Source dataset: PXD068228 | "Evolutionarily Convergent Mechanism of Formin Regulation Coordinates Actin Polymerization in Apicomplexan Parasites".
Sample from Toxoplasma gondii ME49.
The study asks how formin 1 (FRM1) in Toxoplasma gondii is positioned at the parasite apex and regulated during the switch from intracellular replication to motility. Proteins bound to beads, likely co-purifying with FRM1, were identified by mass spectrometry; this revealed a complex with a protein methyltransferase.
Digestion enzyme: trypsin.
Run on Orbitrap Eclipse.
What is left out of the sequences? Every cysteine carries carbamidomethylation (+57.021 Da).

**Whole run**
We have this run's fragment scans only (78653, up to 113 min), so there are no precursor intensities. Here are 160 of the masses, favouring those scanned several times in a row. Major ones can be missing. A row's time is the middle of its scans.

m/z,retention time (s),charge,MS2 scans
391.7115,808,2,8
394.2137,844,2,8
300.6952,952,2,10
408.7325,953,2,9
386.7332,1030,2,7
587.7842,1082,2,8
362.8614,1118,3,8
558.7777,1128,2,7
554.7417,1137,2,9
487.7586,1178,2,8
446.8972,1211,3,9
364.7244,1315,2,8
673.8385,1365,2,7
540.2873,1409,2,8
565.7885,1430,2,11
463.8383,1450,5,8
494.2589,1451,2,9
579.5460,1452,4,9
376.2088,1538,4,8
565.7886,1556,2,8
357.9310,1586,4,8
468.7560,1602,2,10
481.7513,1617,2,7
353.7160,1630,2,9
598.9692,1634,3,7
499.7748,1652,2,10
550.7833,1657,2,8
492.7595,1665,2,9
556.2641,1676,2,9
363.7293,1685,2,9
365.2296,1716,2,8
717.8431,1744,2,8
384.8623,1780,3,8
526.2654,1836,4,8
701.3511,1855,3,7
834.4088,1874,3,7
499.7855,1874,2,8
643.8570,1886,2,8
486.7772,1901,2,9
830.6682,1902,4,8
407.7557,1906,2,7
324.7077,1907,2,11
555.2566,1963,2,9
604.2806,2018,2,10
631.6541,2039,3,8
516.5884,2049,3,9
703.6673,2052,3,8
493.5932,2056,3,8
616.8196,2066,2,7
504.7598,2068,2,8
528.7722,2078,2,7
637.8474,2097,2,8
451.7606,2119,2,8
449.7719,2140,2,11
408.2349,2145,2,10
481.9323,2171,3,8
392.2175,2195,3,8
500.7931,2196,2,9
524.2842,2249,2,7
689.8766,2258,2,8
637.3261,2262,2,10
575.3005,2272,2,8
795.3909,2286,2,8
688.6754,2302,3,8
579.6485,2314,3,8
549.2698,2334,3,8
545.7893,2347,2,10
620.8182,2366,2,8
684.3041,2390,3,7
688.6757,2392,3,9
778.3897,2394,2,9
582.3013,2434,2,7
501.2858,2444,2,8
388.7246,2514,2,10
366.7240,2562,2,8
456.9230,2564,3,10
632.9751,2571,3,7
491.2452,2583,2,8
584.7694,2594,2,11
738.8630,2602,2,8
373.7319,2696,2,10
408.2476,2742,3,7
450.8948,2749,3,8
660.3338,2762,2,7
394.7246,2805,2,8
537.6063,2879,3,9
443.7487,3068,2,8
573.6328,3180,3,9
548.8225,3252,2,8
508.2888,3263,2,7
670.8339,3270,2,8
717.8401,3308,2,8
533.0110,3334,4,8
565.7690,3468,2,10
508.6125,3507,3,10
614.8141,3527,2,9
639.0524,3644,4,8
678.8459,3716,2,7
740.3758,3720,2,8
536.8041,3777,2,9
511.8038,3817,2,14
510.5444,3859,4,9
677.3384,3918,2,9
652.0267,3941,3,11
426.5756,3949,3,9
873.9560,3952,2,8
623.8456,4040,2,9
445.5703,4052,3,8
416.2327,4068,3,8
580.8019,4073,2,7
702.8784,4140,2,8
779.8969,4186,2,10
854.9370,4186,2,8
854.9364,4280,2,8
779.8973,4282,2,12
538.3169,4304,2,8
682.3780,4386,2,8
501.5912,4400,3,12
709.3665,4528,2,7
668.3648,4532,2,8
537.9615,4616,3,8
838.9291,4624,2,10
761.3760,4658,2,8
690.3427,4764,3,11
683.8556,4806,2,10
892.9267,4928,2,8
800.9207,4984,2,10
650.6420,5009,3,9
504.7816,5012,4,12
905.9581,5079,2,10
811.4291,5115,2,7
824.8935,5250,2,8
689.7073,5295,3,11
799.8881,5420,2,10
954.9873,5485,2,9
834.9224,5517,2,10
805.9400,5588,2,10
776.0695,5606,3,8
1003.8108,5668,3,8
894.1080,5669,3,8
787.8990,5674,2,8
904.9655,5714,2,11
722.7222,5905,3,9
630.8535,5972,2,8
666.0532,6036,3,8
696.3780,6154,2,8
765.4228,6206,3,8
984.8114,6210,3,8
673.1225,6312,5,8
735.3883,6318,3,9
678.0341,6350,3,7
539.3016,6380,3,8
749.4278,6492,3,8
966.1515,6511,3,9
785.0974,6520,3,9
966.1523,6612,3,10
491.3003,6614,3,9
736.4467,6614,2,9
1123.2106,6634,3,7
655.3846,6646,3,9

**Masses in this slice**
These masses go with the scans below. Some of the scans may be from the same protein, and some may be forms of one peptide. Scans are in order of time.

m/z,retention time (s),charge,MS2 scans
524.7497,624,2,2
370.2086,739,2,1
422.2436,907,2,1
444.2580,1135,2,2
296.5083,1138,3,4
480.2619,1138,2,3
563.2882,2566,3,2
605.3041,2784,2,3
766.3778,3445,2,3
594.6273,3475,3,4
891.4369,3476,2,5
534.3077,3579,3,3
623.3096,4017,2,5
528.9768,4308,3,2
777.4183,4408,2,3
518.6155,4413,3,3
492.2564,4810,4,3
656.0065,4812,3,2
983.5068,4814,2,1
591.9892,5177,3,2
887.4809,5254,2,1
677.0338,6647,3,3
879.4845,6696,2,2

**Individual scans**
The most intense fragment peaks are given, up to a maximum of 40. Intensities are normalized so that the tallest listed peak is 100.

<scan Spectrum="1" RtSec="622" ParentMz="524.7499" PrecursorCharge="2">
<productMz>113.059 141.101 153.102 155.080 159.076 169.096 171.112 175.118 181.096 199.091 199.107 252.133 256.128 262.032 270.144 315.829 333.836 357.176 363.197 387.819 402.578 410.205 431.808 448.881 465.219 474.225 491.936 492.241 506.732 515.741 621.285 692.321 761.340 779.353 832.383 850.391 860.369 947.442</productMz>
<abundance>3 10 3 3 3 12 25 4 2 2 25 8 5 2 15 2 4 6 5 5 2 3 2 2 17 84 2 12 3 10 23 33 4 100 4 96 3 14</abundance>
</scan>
Best hit: TPASAEETSR
Assignment confidence: 0.99
Assigned peaks: y1 (175.118), y3 (363.197), y4 (492.241), y5 (621.285), y6 (692.321), y7 (779.353), y8 (850.391), y9 (947.442), y9(2+) (474.225), b2 (199.107), b3 (270.144), b4 (357.176), y7-H2O (761.340), y8-H2O (832.383), y9-H2O(2+) (465.219), b2-H2O (181.096), b3-H2O (252.133), b5-H2O (410.205), a2 (171.112), parent-H2O(2+) (515.741), int(PA-CO) (141.101), int(AS) (159.076), int(PA) (169.096), int(PAS) (256.128)

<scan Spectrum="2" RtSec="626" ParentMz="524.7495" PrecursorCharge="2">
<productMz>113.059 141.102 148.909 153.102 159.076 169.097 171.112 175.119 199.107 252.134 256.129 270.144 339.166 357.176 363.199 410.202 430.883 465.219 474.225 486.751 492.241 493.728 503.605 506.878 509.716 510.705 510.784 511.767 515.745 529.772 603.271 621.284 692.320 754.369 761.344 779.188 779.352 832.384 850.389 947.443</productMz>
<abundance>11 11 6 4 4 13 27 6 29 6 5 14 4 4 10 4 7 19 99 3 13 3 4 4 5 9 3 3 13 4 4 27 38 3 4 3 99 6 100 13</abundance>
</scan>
Same precursor as scan 1 and at about the same time. Recurring here: scan 1's y3, y4, y5, y6, y7, y8, y9 and y9(2+).
Best hit: TPASAEETSR
Assignment confidence: 0.99
Assigned peaks: y1 (175.119), y3 (363.199), y4 (492.241), y5 (621.284), y6 (692.320), y7 (779.352), y8 (850.389), y9 (947.443), y9(2+) (474.225), b2 (199.107), b3 (270.144), b4 (357.176), y5-H2O (603.271), y7-H2O (761.344), y8-H2O (832.384), y9-H2O(2+) (465.219), b3-H2O (252.134), b4-H2O (339.166), b5-H2O (410.202), a2 (171.112), parent-H2O(2+) (515.745), int(PA-CO) (141.102), int(AS) (159.076), int(PA) (169.097), int(PAS) (256.129)

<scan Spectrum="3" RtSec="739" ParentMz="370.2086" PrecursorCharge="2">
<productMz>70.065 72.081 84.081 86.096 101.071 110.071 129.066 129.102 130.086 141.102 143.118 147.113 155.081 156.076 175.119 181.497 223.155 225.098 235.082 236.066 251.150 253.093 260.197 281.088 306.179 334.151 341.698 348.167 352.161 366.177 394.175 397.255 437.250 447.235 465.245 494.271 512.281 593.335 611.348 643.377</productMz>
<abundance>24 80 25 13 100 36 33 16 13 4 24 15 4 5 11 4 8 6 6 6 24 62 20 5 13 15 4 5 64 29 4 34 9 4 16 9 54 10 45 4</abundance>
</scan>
Best hit: GAVDHLK
Assignment confidence: 0.99
Assigned peaks: y1 (147.113), y2 (260.197), y3 (397.255), y4 (512.281), y5 (611.348), y5(2+) (306.179), y6(2+) (341.698), b2 (129.066), y1-H2O (129.102), y1-NH3 (130.086), y4-H2O (494.271), y5-H2O (593.335), a2 (101.071), int(HL-CO) (223.155), int(DH-CO) (225.098), int(HL) (251.150), int(DH) (253.093), int(VDH) (352.161), int(DHL) (366.177), int(VDHL) (465.245), imm. V (72.081), imm. K-NH3 (84.081), imm. L/I (86.096), imm. H (110.071)

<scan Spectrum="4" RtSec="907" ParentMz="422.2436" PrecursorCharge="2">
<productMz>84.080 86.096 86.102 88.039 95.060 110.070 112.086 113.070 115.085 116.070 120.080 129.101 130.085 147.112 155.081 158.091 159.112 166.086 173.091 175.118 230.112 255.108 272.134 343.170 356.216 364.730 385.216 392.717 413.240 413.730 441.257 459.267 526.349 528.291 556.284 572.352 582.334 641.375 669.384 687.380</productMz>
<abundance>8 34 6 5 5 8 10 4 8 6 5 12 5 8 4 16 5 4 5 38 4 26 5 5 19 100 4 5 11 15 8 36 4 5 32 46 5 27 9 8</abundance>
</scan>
Best hit: DRLGNIR
Assignment confidence: 0.99
Assigned peaks: y1 (175.118), y4 (459.267), y5 (572.352), y6(2+) (364.730), b2 (272.134), b3 (385.216), b5 (556.284), y1-NH3 (158.091), y4-H2O (441.257), y6-NH3(2+) (356.216), b2-NH3 (255.108), a1 (88.039), a5 (528.291), parent-H2O(2+) (413.240), parent-NH3(2+) (413.730), imm. L/I (86.096), imm. R-NH3 (112.086)

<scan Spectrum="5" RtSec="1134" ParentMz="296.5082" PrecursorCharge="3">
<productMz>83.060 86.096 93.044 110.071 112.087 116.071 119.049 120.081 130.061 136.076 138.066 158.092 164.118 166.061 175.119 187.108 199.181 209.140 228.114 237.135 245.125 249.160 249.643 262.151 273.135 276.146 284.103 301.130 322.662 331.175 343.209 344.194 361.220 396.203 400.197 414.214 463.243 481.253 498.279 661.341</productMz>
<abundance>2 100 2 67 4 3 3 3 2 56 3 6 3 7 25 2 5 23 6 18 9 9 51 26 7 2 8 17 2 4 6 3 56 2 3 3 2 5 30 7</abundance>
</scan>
Best hit: LLYHVSR
Assignment confidence: 0.99
Assigned peaks: y1 (175.119), y2 (262.151), y3 (361.220), y4 (498.279), y4(2+) (249.643), y5 (661.341), y5(2+) (331.175), y1-NH3 (158.092), y2-NH3 (245.125), y3-H2O (343.209), y3-NH3 (344.194), y4-NH3 (481.253), y5-NH3(2+) (322.662), a2 (199.181), int(VS) (187.108), int(HV-CO) (209.140), int(HV) (237.135), int(YH-CO) (273.135), int(YH) (301.130), int(YHV) (400.197), int(LYH) (414.214), imm. L/I (86.096), imm. H (110.071), imm. R-NH3 (112.087), imm. Y (136.076)

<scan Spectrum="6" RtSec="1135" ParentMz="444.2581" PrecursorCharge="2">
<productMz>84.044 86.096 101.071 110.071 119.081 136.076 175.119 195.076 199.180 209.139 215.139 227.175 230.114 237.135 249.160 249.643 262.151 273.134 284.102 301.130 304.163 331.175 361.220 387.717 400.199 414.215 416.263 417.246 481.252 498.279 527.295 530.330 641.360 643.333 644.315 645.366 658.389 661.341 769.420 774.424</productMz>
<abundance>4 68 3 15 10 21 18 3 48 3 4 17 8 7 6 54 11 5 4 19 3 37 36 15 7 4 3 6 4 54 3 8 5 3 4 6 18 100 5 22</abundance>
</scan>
Same neutral mass as scan 5, at another charge and at about the same time. Recurring here: scan 5's y1, y2, y3, y4, y4(2+), y5 and y5(2+).
Best hit: LLYHVSR
Assignment confidence: 0.99
Assigned peaks: y1 (175.119), y2 (262.151), y3 (361.220), y4 (498.279), y4(2+) (249.643), y5 (661.341), y5(2+) (331.175), y6 (774.424), y6(2+) (387.717), b2 (227.175), b4 (527.295), y4-NH3 (481.252), y5-H2O (643.333), y5-NH3 (644.315), a2 (199.180), int(HV-CO) (209.139), int(HV) (237.135), int(YH-CO) (273.134), int(YH) (301.130), int(YHV) (400.199), int(LYH) (414.215), imm. L/I (86.096), imm. H (110.071), imm. Y (136.076)

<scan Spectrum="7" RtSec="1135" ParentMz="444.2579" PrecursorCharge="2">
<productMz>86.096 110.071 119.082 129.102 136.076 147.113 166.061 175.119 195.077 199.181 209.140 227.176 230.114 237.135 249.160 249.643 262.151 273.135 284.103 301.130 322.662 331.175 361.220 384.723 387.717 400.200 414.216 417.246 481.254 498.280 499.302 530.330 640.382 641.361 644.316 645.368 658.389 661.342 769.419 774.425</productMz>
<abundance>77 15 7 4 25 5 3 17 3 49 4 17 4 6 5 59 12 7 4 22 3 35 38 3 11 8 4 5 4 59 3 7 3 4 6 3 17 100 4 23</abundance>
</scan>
The same precursor as scan 6 and at about the same time. Shared peaks include scan 6's y2, y3, y4, y4(2+), y5, y5(2+), y6 and y6(2+).
Best hit: LLYHVSR
Assignment confidence: 0.99
Assigned peaks: y1 (175.119), y2 (262.151), y3 (361.220), y4 (498.280), y4(2+) (249.643), y5 (661.342), y5(2+) (331.175), y6 (774.425), y6(2+) (387.717), b2 (227.176), y4-NH3 (481.254), y5-NH3 (644.316), y5-NH3(2+) (322.662), a2 (199.181), int(HV-CO) (209.140), int(HV) (237.135), int(YH-CO) (273.135), int(YH) (301.130), int(YHV) (400.200), int(LYH) (414.216), imm. L/I (86.096), imm. H (110.071), imm. Y (136.076)

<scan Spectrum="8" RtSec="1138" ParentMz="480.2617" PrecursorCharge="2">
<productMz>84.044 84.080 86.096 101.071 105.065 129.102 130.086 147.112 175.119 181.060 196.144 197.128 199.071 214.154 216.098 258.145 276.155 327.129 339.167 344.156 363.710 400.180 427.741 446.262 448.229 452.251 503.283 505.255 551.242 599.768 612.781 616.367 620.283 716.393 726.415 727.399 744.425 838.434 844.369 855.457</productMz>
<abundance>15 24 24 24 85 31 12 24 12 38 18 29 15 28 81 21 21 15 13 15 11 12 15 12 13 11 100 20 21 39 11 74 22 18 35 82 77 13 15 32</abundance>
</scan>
Best hit: SQQLGGLEK
Assignment confidence: 0.99
Assigned peaks: y1 (147.112), y2 (276.155), y4 (446.262), y5 (503.283), y6 (616.367), y7 (744.425), b2 (216.098), b3 (344.156), y1-H2O (129.102), y1-NH3 (130.086), y2-H2O (258.145), y7-H2O (726.415), y7-NH3 (727.399), y7-H2O(2+) (363.710), y8-NH3 (855.457), y8-H2O(2+) (427.741), b2-NH3 (199.071), b3-NH3 (327.129), imm. E-H2O (84.044), imm. K-NH3 (84.080), imm. L/I (86.096), imm. Q (101.071)

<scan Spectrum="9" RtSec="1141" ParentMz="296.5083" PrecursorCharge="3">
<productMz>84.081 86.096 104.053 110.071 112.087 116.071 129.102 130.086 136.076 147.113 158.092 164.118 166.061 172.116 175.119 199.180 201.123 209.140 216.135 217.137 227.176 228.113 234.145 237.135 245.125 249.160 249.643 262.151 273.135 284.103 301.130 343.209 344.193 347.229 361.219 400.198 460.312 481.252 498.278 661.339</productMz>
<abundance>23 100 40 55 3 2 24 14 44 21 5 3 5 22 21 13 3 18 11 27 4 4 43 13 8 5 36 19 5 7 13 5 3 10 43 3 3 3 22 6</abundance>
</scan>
The same precursor as scan 5 and at about the same time. Shared peaks include that scan's y1, y2, y3, y4, y4(2+) and y5.
Best hit: LLYHVSR
Assignment confidence: 0.99
Assigned peaks: y1 (175.119), y2 (262.151), y3 (361.219), y4 (498.278), y4(2+) (249.643), y5 (661.339), b2 (227.176), y1-NH3 (158.092), y2-NH3 (245.125), y3-H2O (343.209), y3-NH3 (344.193), y4-NH3 (481.252), a2 (199.180), int(HV-CO) (209.140), int(HV) (237.135), int(YH-CO) (273.135), int(YH) (301.130), int(YHV) (400.198), imm. L/I (86.096), imm. H (110.071), imm. R-NH3 (112.087), imm. Y (136.076)

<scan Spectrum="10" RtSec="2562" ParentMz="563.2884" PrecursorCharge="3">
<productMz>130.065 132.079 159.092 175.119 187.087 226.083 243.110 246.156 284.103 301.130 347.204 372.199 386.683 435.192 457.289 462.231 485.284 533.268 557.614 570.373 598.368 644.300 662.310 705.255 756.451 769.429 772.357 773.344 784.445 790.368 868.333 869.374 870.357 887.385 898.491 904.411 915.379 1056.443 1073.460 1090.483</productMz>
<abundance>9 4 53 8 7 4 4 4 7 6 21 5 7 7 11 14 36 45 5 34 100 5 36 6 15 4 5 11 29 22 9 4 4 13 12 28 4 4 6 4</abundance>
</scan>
Best hit: RASGLLWNQEADTAR
Assignment confidence: 0.99
Assigned peaks: y1 (175.119), y2 (246.156), y3 (347.204), y4 (462.231), y5 (533.268), y6 (662.310), y7 (790.368), y8 (904.411), y9 (1090.483), b4 (372.199), b5 (485.284), b6 (598.368), b7 (784.445), b8 (898.491), y6-H2O (644.300), y7-H2O (772.357), y7-NH3 (773.344), y7-H2O(2+) (386.683), y8-NH3 (887.385), y9-NH3 (1073.460), a5 (457.289), a6 (570.373), a7 (756.451), parent-NH3(3+) (557.614), int(NQ) (243.110), int(WN) (301.130), imm. W (159.092)

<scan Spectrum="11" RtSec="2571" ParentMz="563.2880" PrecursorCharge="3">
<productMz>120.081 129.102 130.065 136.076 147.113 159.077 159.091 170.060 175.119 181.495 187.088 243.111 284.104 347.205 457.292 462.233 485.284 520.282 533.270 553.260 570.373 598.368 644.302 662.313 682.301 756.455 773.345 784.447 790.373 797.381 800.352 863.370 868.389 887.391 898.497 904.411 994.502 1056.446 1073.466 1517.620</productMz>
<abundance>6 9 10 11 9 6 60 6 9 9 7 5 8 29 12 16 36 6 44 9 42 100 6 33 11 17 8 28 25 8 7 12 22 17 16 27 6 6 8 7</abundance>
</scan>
The same precursor as scan 10 and at about the same time. Recurring here: scan 10's b8, y1, y3, y4, y5, y6, y7 and y8.
Best hit: RASGLLWNQEADTAR
Assignment confidence: 0.99
Assigned peaks: y1 (175.119), y3 (347.205), y4 (462.233), y5 (533.270), y6 (662.313), y7 (790.373), y8 (904.411), b5 (485.284), b6 (598.368), b7 (784.447), b8 (898.497), y6-H2O (644.302), y7-NH3 (773.345), y8-NH3 (887.391), y9-NH3 (1073.466), a5 (457.292), a6 (570.373), a7 (756.455), int(AS) (159.077), int(NQ) (243.111), imm. W (159.091)

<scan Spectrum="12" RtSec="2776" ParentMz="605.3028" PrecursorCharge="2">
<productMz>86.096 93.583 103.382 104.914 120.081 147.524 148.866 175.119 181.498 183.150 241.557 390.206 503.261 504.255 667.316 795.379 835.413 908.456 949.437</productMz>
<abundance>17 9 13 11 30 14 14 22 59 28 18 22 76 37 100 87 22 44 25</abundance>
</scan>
Best hit: FGPLQYNGASR
Assignment confidence: 0.99
Assigned peaks: y1 (175.119), y4 (390.206), y5 (504.255), y6 (667.316), y7 (795.379), y8 (908.456), y9(2+) (503.261), imm. L/I (86.096), imm. F (120.081)

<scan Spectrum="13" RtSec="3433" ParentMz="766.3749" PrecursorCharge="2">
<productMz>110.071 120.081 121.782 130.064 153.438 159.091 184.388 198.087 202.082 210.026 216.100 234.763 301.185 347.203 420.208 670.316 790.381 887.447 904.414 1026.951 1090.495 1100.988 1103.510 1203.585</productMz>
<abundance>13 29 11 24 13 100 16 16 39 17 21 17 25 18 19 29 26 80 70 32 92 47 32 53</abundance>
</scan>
Relative to scan 11, this peptide measures about 156.11 Da lighter. The peaks in common include scan 11's y3, y7 and y8.
Best hit: ASGLLWNQEADTAR
Assignment confidence: 0.90
Assigned peaks: y3 (347.203), y7 (790.381), y8 (904.414), y9 (1090.495), y10 (1203.585), b3 (216.100), b3-H2O (198.087), imm. W (159.091)

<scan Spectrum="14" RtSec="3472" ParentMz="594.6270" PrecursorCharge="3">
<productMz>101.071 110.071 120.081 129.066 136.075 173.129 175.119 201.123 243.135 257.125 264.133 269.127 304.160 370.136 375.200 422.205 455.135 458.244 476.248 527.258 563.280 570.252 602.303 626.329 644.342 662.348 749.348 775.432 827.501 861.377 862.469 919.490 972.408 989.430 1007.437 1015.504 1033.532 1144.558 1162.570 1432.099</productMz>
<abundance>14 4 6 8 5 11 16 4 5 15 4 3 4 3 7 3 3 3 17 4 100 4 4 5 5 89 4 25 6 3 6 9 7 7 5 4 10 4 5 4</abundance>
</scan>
Best hit: GAQYSLENGSIVSTAER
Assignment confidence: 0.99
Assigned peaks: y1 (175.119), y2 (304.160), y3 (375.200), y4 (476.248), y5 (563.280), y6 (662.348), y7 (775.432), y8 (862.469), y9 (919.490), y10 (1033.532), y11 (1162.570), b2 (129.066), b3 (257.125), b7 (749.348), b10 (1007.437), y4-H2O (458.244), y6-H2O (644.342), y10-H2O (1015.504), y11-H2O (1144.558), b6-H2O (602.303), b10-H2O (989.430), a2 (101.071), int(SL-CO) (173.129), int(SL) (201.123), int(LE) (243.135), imm. Y (136.075)

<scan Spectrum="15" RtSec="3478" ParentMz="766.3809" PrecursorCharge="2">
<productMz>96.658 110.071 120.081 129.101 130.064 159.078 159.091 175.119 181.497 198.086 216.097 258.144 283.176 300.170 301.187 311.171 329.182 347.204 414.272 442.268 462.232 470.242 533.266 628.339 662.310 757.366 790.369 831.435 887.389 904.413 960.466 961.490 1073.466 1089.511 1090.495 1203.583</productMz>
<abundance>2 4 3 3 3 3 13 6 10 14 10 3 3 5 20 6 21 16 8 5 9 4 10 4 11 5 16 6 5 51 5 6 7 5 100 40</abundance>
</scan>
The same precursor as scan 13. Recurring here: that scan's b3, y3, y7, y8, y9 and y10.
Best hit: ASGLLWNQEADTAR
Assignment confidence: 0.99
Assigned peaks: y1 (175.119), y3 (347.204), y4 (462.232), y5 (533.266), y6 (662.310), y7 (790.369), y8 (904.413), y9 (1090.495), y10 (1203.583), b2 (159.078), b3 (216.097), b4 (329.182), b5 (442.268), b6 (628.339), y8-NH3 (887.389), y9-NH3 (1073.466), b3-H2O (198.086), b4-H2O (311.171), a4 (301.187), a5 (414.272), parent-H2O(2+) (757.366), int(SGL) (258.144), int(LW) (300.170), imm. W (159.091)

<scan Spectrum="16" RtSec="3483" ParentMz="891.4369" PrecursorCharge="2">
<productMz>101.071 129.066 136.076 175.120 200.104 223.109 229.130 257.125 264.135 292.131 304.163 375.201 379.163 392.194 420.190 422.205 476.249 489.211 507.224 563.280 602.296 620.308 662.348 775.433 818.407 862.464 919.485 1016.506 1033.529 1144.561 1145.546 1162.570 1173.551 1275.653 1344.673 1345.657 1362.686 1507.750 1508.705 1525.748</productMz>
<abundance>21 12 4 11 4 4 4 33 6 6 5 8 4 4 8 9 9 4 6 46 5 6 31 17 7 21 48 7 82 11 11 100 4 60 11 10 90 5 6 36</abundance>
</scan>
Same neutral mass as scan 14, at another charge and at about the same time. Shared peaks include that scan's y4, y5, y6, y7, y8, y9, y10 and y11.
Best hit: GAQYSLENGSIVSTAER
Assignment confidence: 0.99
Assigned peaks: y1 (175.120), y2 (304.163), y3 (375.201), y4 (476.249), y5 (563.280), y6 (662.348), y7 (775.433), y8 (862.464), y9 (919.485), y10 (1033.529), y11 (1162.570), y12 (1275.653), y13 (1362.686), y14 (1525.748), b2 (129.066), b3 (257.125), b4 (420.190), b5 (507.224), b6 (620.308), y10-NH3 (1016.506), y11-H2O (1144.561), y11-NH3 (1145.546), y13-H2O (1344.673), y13-NH3 (1345.657), y14-H2O (1507.750), y15-H2O(2+) (818.407), b5-H2O (489.211), b6-H2O (602.296), a2 (101.071), a3 (229.130), a4 (392.194), int(AQ) (200.104), int(QY-CO) (264.135), int(QY) (292.131), int(QYS) (379.163), imm. Y (136.076)

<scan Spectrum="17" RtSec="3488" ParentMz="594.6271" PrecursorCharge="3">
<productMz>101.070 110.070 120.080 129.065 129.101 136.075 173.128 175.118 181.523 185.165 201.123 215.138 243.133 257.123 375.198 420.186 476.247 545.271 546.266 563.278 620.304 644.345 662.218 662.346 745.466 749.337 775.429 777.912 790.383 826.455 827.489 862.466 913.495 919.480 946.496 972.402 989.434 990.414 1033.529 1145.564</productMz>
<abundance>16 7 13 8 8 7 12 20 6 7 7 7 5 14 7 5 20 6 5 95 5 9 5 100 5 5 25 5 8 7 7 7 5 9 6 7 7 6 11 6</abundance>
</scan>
The same neutral mass as scan 16, at another charge and at about the same time. The peaks in common include that scan's y3, y4, y5, y6, y7, y8, y9 and y10.
Best hit: GAQYSLENGSIVSTAER
Assignment confidence: 0.99
Assigned peaks: y1 (175.118), y3 (375.198), y4 (476.247), y5 (563.278), y6 (662.346), y7 (775.429), y8 (862.466), y9 (919.480), y10 (1033.529), b2 (129.065), b3 (257.123), b4 (420.186), b6 (620.304), b7 (749.337), y5-H2O (545.271), y6-H2O (644.345), b10-H2O (989.434), b10-NH3 (990.414), a2 (101.070), int(SL-CO) (173.128), int(SL) (201.123), int(LE-CO) (215.138), int(LE) (243.133), imm. Y (136.075)

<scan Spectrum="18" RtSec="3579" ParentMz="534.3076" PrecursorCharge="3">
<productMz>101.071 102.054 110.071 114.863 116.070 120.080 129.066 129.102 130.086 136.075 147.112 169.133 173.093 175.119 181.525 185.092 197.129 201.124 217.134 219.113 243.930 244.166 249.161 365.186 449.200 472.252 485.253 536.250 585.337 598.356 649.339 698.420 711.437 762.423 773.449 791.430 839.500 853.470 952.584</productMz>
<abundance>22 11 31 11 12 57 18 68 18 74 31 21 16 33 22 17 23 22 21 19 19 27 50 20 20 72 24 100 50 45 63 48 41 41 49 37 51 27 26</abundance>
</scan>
Best hit: LKQVELQLLGNAM[Oxidation]K
Assignment confidence: 0.99
Assigned peaks: y1 (147.112), y3 (365.186), y5 (536.250), y6 (649.339), y7 (762.423), b5 (598.356), b6 (711.437), b7 (839.500), b8 (952.584), y1-H2O (129.102), y1-NH3 (130.086), y5-CH4SO (472.252), y6-CH4SO (585.337), y7-CH4SO (698.420), imm. Q (101.071), imm. E (102.054)

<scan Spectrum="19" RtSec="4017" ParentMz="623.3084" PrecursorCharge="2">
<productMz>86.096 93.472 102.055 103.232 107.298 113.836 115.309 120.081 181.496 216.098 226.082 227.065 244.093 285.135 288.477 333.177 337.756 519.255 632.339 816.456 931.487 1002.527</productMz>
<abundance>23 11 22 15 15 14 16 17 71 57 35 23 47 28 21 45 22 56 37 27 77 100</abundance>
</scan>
Best hit: NEADALLWGEK
Assignment confidence: 0.99
Assigned peaks: y3 (333.177), y4 (519.255), y5 (632.339), y7 (816.456), y8 (931.487), y9 (1002.527), b2 (244.093), b2-H2O (226.082), b2-NH3 (227.065), a2 (216.098), imm. L/I (86.096), imm. E (102.055)

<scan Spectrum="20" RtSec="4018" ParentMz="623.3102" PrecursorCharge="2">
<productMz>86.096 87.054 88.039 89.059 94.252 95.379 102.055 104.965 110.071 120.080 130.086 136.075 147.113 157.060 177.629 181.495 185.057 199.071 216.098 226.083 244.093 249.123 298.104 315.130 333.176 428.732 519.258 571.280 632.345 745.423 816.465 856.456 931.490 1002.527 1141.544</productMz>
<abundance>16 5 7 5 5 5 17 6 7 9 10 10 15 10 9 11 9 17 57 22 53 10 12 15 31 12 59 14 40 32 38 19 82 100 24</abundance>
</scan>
The same precursor as scan 19 and at about the same time. The peaks in common include scan 19's b2, y3, y4, y5, y7, y8 and y9.
Best hit: NEADALLWGEK
Assignment confidence: 0.99
Assigned peaks: y1 (147.113), y3 (333.176), y4 (519.258), y5 (632.345), y6 (745.423), y7 (816.465), y8 (931.490), y9 (1002.527), b2 (244.093), b3 (315.130), y1-NH3 (130.086), b2-H2O (226.083), b3-NH3 (298.104), a1 (87.054), a2 (216.098), imm. L/I (86.096), imm. D (88.039), imm. E (102.055)

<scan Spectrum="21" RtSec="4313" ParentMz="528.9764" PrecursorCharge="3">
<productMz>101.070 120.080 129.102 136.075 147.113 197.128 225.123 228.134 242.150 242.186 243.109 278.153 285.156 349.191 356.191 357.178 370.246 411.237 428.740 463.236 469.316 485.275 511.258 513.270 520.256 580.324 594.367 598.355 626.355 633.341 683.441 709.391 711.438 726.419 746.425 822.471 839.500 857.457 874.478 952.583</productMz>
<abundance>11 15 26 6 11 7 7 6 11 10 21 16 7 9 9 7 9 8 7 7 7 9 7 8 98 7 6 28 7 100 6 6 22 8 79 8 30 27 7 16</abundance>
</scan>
Compared with scan 18, this peptide measures about 15.99 Da lighter. The peaks in common include that scan's b5, b6, b7, b8 and y1. Moved by the same mass: that scan's y3 to 349.191, y5 to 520.256, y6 to 633.341, y7 to 746.425.
Best hit: LKQVELQLLGNAMK
Assignment confidence: 0.99
Assigned peaks: y1 (147.113), y2 (278.153), y3 (349.191), y4 (463.236), y5 (520.256), y6 (633.341), y7 (746.425), y8 (874.478), b2 (242.186), b3 (370.246), b4 (469.316), b5 (598.355), b6 (711.438), b7 (839.500), b8 (952.583), y1-H2O (129.102), y8-NH3 (857.457), b7-NH3 (822.471), a6 (683.441), int(QV) (228.134), int(LQ) (242.150), int(GNA) (243.109), int(LGN) (285.156), int(LGNA) (356.191), int(QVE) (357.178), int(KQVE) (485.275), imm. Q (101.070)

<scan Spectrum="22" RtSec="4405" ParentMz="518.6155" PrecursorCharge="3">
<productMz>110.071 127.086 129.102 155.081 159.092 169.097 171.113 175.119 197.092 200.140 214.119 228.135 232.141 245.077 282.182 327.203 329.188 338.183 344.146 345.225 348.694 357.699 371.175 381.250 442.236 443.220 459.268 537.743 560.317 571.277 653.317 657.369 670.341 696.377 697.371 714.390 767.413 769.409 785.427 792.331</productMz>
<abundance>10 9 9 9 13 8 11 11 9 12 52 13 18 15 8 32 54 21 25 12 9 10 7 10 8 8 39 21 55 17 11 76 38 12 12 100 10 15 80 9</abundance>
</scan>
Best hit: VNIVDEVAGPTNLGR
Assignment confidence: 0.99
Assigned peaks: y1 (175.119), y2 (232.141), y3 (345.225), y4 (459.268), y5 (560.317), y6 (657.369), y6(2+) (329.188), y7 (714.390), y7(2+) (357.699), y8 (785.427), b2 (214.119), b3 (327.203), b6 (670.341), b7 (769.409), y7-H2O (696.377), y7-H2O(2+) (348.694), y8-H2O (767.413), b2-NH3 (197.092), b6-NH3 (653.317), int(GP-CO) (127.086), int(GP) (155.081), int(VA) (171.113), int(NI-CO) (200.140), int(NI) (228.135), int(DE) (245.077), int(VDE) (344.146)

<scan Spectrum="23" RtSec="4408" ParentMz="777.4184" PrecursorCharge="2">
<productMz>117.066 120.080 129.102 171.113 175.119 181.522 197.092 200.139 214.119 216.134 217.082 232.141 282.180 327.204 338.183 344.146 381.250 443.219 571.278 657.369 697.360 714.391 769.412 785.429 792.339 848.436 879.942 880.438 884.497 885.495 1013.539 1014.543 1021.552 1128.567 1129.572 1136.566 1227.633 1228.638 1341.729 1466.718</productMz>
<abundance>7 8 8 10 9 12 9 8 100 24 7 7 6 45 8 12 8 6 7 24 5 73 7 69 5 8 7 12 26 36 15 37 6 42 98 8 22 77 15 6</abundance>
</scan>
The same neutral mass as scan 22, at another charge and at about the same time. The peaks in common include that scan's b2, b3, b7, y1, y2, y6, y7 and y8.
Best hit: VNIVDEVAGPTNLGR
Assignment confidence: 0.99
Assigned peaks: y1 (175.119), y2 (232.141), y6 (657.369), y7 (714.391), y8 (785.429), y9 (884.497), y10 (1013.539), y11 (1128.567), y12 (1227.633), b2 (214.119), b3 (327.204), b7 (769.412), y7-NH3 (697.360), b2-NH3 (197.092), b9-NH3 (880.438), int(VA) (171.113), int(VDE) (344.146)

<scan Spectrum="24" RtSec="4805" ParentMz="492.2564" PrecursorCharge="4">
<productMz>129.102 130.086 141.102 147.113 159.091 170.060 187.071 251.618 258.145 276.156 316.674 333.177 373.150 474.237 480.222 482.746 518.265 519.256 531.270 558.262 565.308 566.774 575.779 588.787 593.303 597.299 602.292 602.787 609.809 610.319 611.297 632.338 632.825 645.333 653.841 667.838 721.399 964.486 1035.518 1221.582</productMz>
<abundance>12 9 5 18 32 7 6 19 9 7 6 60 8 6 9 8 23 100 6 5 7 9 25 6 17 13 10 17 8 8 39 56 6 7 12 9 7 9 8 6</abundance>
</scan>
Compared with scan 20, this peptide measures about 720.39 Da heavier. The peaks in common include that scan's y1, y3, y4 and y5. Moved by the same mass: scan 20's b2 to 964.486 (b9 here), b3 to 1035.518 (b10 here).
Best hit: GAVDHLKNEADALLWGEK
Assignment confidence: 0.99
Assigned peaks: y1 (147.113), y2 (276.156), y3 (333.177), y4 (519.256), y5 (632.338), y5(2+) (316.674), b5 (480.222), b6 (593.303), b7 (721.399), b9 (964.486), b9(2+) (482.746), b10 (1035.518), b10(2+) (518.265), b11(2+) (575.779), b12 (1221.582), b12(2+) (611.297), b13(2+) (667.838), y1-H2O (129.102), y1-NH3 (130.086), y2-H2O (258.145), y4-NH3(2+) (251.618), b9-NH3(2+) (474.237), b11-H2O(2+) (566.774), b12-H2O(2+) (602.292), b12-NH3(2+) (602.787), a6 (565.308), int(AD) (187.071), int(WGE) (373.150), imm. W (159.091)

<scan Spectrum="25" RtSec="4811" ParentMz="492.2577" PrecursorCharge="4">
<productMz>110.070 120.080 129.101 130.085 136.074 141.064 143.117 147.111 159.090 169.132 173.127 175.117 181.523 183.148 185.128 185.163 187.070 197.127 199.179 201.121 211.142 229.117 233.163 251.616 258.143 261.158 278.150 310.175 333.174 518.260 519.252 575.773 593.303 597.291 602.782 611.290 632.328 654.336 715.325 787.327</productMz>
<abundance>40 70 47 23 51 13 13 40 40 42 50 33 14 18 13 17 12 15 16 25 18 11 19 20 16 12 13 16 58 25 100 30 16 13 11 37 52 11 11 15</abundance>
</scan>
The same precursor as scan 24 and at about the same time. Shared peaks include that scan's b6, b10(2+), b11(2+), b12(2+), y1, y3 and y4.
Best hit: GAVDHLKNEADALLWGEK
Assignment confidence: 0.90
Assigned peaks: y1 (147.111), y3 (333.174), y4 (519.252), b6 (593.303), b10(2+) (518.260), b11(2+) (575.773), b12(2+) (611.290), y1-H2O (129.101), y1-NH3 (130.085), y2-H2O (258.143), y4-NH3(2+) (251.616), b12-NH3(2+) (602.782), int(AL) (185.128), int(AD) (187.070), imm. H (110.070), imm. W (159.090)

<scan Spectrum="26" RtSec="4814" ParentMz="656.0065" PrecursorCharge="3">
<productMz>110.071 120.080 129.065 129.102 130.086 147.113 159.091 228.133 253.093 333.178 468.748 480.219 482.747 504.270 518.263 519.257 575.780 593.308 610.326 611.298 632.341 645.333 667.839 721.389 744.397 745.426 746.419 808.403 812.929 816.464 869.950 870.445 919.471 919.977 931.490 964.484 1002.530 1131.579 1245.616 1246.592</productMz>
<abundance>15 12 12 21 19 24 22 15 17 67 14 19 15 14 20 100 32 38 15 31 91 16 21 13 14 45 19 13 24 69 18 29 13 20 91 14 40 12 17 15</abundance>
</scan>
Same neutral mass as scan 24, in a different charge state and at about the same time. Shared peaks include scan 24's b10(2+), b11(2+), b12(2+), b13(2+), y1, y3, y4 and y5.
Best hit: GAVDHLKNEADALLWGEK
Assignment confidence: 0.99
Assigned peaks: y1 (147.113), y3 (333.178), y4 (519.257), y5 (632.341), y6 (745.426), y7 (816.464), y8 (931.490), y9 (1002.530), y10 (1131.579), y11 (1245.616), y15(2+) (869.950), y16(2+) (919.471), b2 (129.065), b3 (228.133), b5 (480.219), b6 (593.308), b7 (721.389), b9 (964.484), b9(2+) (482.747), b10(2+) (518.263), b11(2+) (575.780), b12(2+) (611.298), b13(2+) (667.839), y1-H2O (129.102), y1-NH3 (130.086), b15-H2O(2+) (808.403), int(DH) (253.093), imm. H (110.071), imm. W (159.091), y15(2+) isotope (870.445), y16(2+) isotope (919.977)

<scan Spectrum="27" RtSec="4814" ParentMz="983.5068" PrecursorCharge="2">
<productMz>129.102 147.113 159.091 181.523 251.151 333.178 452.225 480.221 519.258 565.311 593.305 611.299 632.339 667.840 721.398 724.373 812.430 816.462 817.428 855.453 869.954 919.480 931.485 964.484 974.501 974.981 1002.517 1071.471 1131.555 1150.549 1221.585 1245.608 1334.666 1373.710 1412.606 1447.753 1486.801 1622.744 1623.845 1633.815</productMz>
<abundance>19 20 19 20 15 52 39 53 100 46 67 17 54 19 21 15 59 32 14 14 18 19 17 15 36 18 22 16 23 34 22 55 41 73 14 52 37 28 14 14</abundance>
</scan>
The same neutral mass as scan 26, in a different charge state and at about the same time. Shared peaks include scan 26's y5, y7, y8, y9, y10, y11, y15(2+) and y16(2+).
Best hit: GAVDHLKNEADALLWGEK
Assignment confidence: 0.99
Assigned peaks: y1 (147.113), y3 (333.178), y4 (519.258), y5 (632.339), y7 (816.462), y8 (931.485), y9 (1002.517), y10 (1131.555), y11 (1245.608), y12 (1373.710), y13 (1486.801), y14 (1623.845), y14(2+) (812.430), y15(2+) (869.954), y16(2+) (919.480), b5 (480.221), b6 (593.305), b7 (721.398), b9 (964.484), b11 (1150.549), b12 (1221.585), b12(2+) (611.299), b13 (1334.666), b13(2+) (667.840), b14 (1447.753), b14(2+) (724.373), b15 (1633.815), b15(2+) (817.428), y1-H2O (129.102), a5 (452.225), a6 (565.311), parent-H2O(2+) (974.501), parent-NH3(2+) (974.981), int(HL) (251.151), imm. W (159.091)

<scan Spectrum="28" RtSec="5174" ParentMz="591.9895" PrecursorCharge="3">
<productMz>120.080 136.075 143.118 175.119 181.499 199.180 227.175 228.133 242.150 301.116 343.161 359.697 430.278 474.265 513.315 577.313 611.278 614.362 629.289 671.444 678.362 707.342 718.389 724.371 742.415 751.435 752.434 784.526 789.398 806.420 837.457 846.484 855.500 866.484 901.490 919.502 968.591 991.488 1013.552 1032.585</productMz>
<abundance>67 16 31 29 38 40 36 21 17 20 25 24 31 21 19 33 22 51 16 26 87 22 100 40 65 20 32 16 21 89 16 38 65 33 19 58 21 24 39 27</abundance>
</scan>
Best hit: INDAAGSIILQTM[Oxidation]AALR
Assignment confidence: 0.99
Assigned peaks: y1 (175.119), y4 (430.278), y5 (577.313), y6 (678.362), y7 (806.420), y8 (919.502), y9 (1032.585), b2 (228.133), b3 (343.161), b7 (629.289), y5-CH4SO (513.315), y6-CH4SO (614.362), y7-NH3 (789.398), y8-CH4SO (855.500), y8-H2O (901.490), y9-CH4SO (968.591), b7-H2O (611.278), int(NDA) (301.116)

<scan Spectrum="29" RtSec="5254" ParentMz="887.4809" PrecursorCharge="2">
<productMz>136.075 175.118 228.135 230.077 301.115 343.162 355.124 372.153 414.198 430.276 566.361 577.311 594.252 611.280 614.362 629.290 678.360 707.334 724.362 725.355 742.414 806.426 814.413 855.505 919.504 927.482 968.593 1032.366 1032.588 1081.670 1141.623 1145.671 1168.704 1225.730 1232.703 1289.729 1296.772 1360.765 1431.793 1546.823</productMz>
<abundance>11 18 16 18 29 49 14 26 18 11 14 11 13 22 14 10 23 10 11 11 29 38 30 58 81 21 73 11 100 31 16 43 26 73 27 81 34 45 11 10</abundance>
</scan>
Same neutral mass as scan 28, in a different charge state. Shared peaks include that scan's b7, y1, y4, y5, y6, y7, y8 and y9.
Best hit: INDAAGSIILQTM[Oxidation]AALR
Assignment confidence: 0.99
Assigned peaks: y1 (175.118), y4 (430.276), y5 (577.311), y6 (678.360), y7 (806.426), y8 (919.504), y9 (1032.588), y10 (1145.671), y11 (1232.703), y12 (1289.729), y13 (1360.765), y14 (1431.793), y15 (1546.823), b2 (228.135), b3 (343.162), b4 (414.198), b7 (629.290), y6-CH4SO (614.362), y8-CH4SO (855.505), y9-CH4SO (968.593), y10-CH4SO (1081.670), y11-CH4SO (1168.704), y12-CH4SO (1225.730), y13-CH4SO (1296.772), b7-H2O (611.280), b8-H2O (724.362), b8-NH3 (725.355), int(ND) (230.077), int(NDA) (301.115), int(NDAA) (372.153)

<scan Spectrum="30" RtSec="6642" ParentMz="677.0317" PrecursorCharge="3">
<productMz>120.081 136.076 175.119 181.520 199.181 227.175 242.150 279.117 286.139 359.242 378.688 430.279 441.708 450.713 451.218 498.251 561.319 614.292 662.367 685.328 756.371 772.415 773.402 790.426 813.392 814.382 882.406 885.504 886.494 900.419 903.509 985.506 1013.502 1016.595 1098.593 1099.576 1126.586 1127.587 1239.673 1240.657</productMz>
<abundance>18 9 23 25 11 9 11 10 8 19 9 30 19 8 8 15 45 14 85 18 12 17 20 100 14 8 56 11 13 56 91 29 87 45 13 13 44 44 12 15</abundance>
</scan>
Best hit: DRINDAAGSIILQTMAALR
Assignment confidence: 0.99
Assigned peaks: y1 (175.119), y3 (359.242), y4 (430.279), y5 (561.319), y6 (662.367), y7 (790.426), y8 (903.509), y9 (1016.595), b5 (614.292), b6 (685.328), b7 (756.371), b7(2+) (378.688), b8 (813.392), b9 (900.419), b9(2+) (450.713), b10 (1013.502), b11 (1126.586), b12 (1239.673), y7-H2O (772.415), y7-NH3 (773.402), y8-H2O (885.504), b9-H2O (882.406), b9-H2O(2+) (441.708), b10-H2O(2+) (498.251), a10 (985.506), a11 (1098.593), int(II-CO) (199.181), int(II) (227.175), int(LQ) (242.150), b9(2+) isotope (451.218), b11 isotope (1127.587)

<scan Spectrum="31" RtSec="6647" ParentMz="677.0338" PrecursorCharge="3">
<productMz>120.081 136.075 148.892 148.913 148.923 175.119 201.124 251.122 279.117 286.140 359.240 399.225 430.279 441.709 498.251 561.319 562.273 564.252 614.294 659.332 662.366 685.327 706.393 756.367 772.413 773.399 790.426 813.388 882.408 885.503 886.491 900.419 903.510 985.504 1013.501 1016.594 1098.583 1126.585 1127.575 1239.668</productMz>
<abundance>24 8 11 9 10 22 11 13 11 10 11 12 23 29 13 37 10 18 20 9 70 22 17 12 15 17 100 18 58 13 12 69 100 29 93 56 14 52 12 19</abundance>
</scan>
Same precursor as scan 30 and at about the same time. The peaks in common include that scan's y1, y3, y4, y5, y6, y7, y8 and y9.
Best hit: DRINDAAGSIILQTMAALR
Assignment confidence: 0.99
Assigned peaks: y1 (175.119), y3 (359.240), y4 (430.279), y5 (561.319), y6 (662.366), y7 (790.426), y8 (903.510), y9 (1016.594), b5 (614.294), b6 (685.327), b7 (756.367), b8 (813.388), b9 (900.419), b10 (1013.501), b11 (1126.585), b12 (1239.668), y7-H2O (772.413), y7-NH3 (773.399), y8-H2O (885.503), y8-NH3 (886.491), b9-H2O (882.408), b9-H2O(2+) (441.709), b10-H2O(2+) (498.251), a10 (985.504), int(SI) (201.124)

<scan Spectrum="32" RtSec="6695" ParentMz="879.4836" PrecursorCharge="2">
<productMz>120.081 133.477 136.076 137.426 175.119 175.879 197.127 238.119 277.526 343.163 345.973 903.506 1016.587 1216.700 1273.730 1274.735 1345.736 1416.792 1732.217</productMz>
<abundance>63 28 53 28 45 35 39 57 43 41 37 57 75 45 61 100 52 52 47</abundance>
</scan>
Against scan 28, this peptide measures about 15.99 Da lighter. Shared peaks include scan 28's b3 and y1. Moved by the same mass: scan 28's y8 to 903.506, y9 to 1016.587.
Best hit: INDAAGSIILQTMAALR
Assignment confidence: 0.90
Assigned peaks: y1 (175.119), y8 (903.506), y9 (1016.587), y11 (1216.700), y12 (1273.730), b3 (343.163)

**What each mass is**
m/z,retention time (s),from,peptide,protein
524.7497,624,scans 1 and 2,TPASAEETSR,Uncharacterized protein (A0A125YR84)
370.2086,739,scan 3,GAVDHLK,Uncharacterized protein (A0A125YR84)
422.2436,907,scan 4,DRLGNIR,Uncharacterized protein (A0A125YR84)
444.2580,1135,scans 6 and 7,LLYHVSR,Uncharacterized protein (A0A125YR84)
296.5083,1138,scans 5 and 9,LLYHVSR,Uncharacterized protein (A0A125YR84)
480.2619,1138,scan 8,SQQLGGLEK,Uncharacterized protein (A0A125YR84)
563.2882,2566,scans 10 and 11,RASGLLWNQEADTAR,Uncharacterized protein (A0A125YR84)
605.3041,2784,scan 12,FGPLQYNGASR,Uncharacterized protein (A0A125YR84)
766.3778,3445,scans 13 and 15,ASGLLWNQEADTAR,Uncharacterized protein (A0A125YR84)
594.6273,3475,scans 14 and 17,GAQYSLENGSIVSTAER,Uncharacterized protein (A0A125YR84)
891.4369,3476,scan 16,GAQYSLENGSIVSTAER,Uncharacterized protein (A0A125YR84)
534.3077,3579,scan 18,LKQVELQLLGNAM[Oxidation]K,Uncharacterized protein (A0A125YR84)
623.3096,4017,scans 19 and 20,NEADALLWGEK,Uncharacterized protein (A0A125YR84)
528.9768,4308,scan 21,LKQVELQLLGNAMK,Uncharacterized protein (A0A125YR84)
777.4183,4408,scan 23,VNIVDEVAGPTNLGR,Uncharacterized protein (A0A125YR84)
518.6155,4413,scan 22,VNIVDEVAGPTNLGR,Uncharacterized protein (A0A125YR84)
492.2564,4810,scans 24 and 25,GAVDHLKNEADALLWGEK,Uncharacterized protein (A0A125YR84)
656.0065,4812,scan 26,GAVDHLKNEADALLWGEK,Uncharacterized protein (A0A125YR84)
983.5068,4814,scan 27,GAVDHLKNEADALLWGEK,Uncharacterized protein (A0A125YR84)
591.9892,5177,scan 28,INDAAGSIILQTM[Oxidation]AALR,Uncharacterized protein (A0A125YR84)
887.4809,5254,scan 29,INDAAGSIILQTM[Oxidation]AALR,Uncharacterized protein (A0A125YR84)
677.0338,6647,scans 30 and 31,DRINDAAGSIILQTMAALR,Uncharacterized protein (A0A125YR84)
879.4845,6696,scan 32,INDAAGSIILQTMAALR,Uncharacterized protein (A0A125YR84)

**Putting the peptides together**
- Scans 1, 2, 3, 4, 5, 6, 7, 8, 9, 10, 11, 12, 13, 14, 15, 16, 17, 18, 19, 20, 21, 22, 23, 24, 25, 26, 27, 28, 29, 30, 31 and 32: 15 peptides of Uncharacterized protein (TGME49_309600, A0A125YR84). These scans cover residues 182-198, 204-218, 256-265, 270-280, 286-307, 338-346, 382-425 and 430-443 of its 960 residues.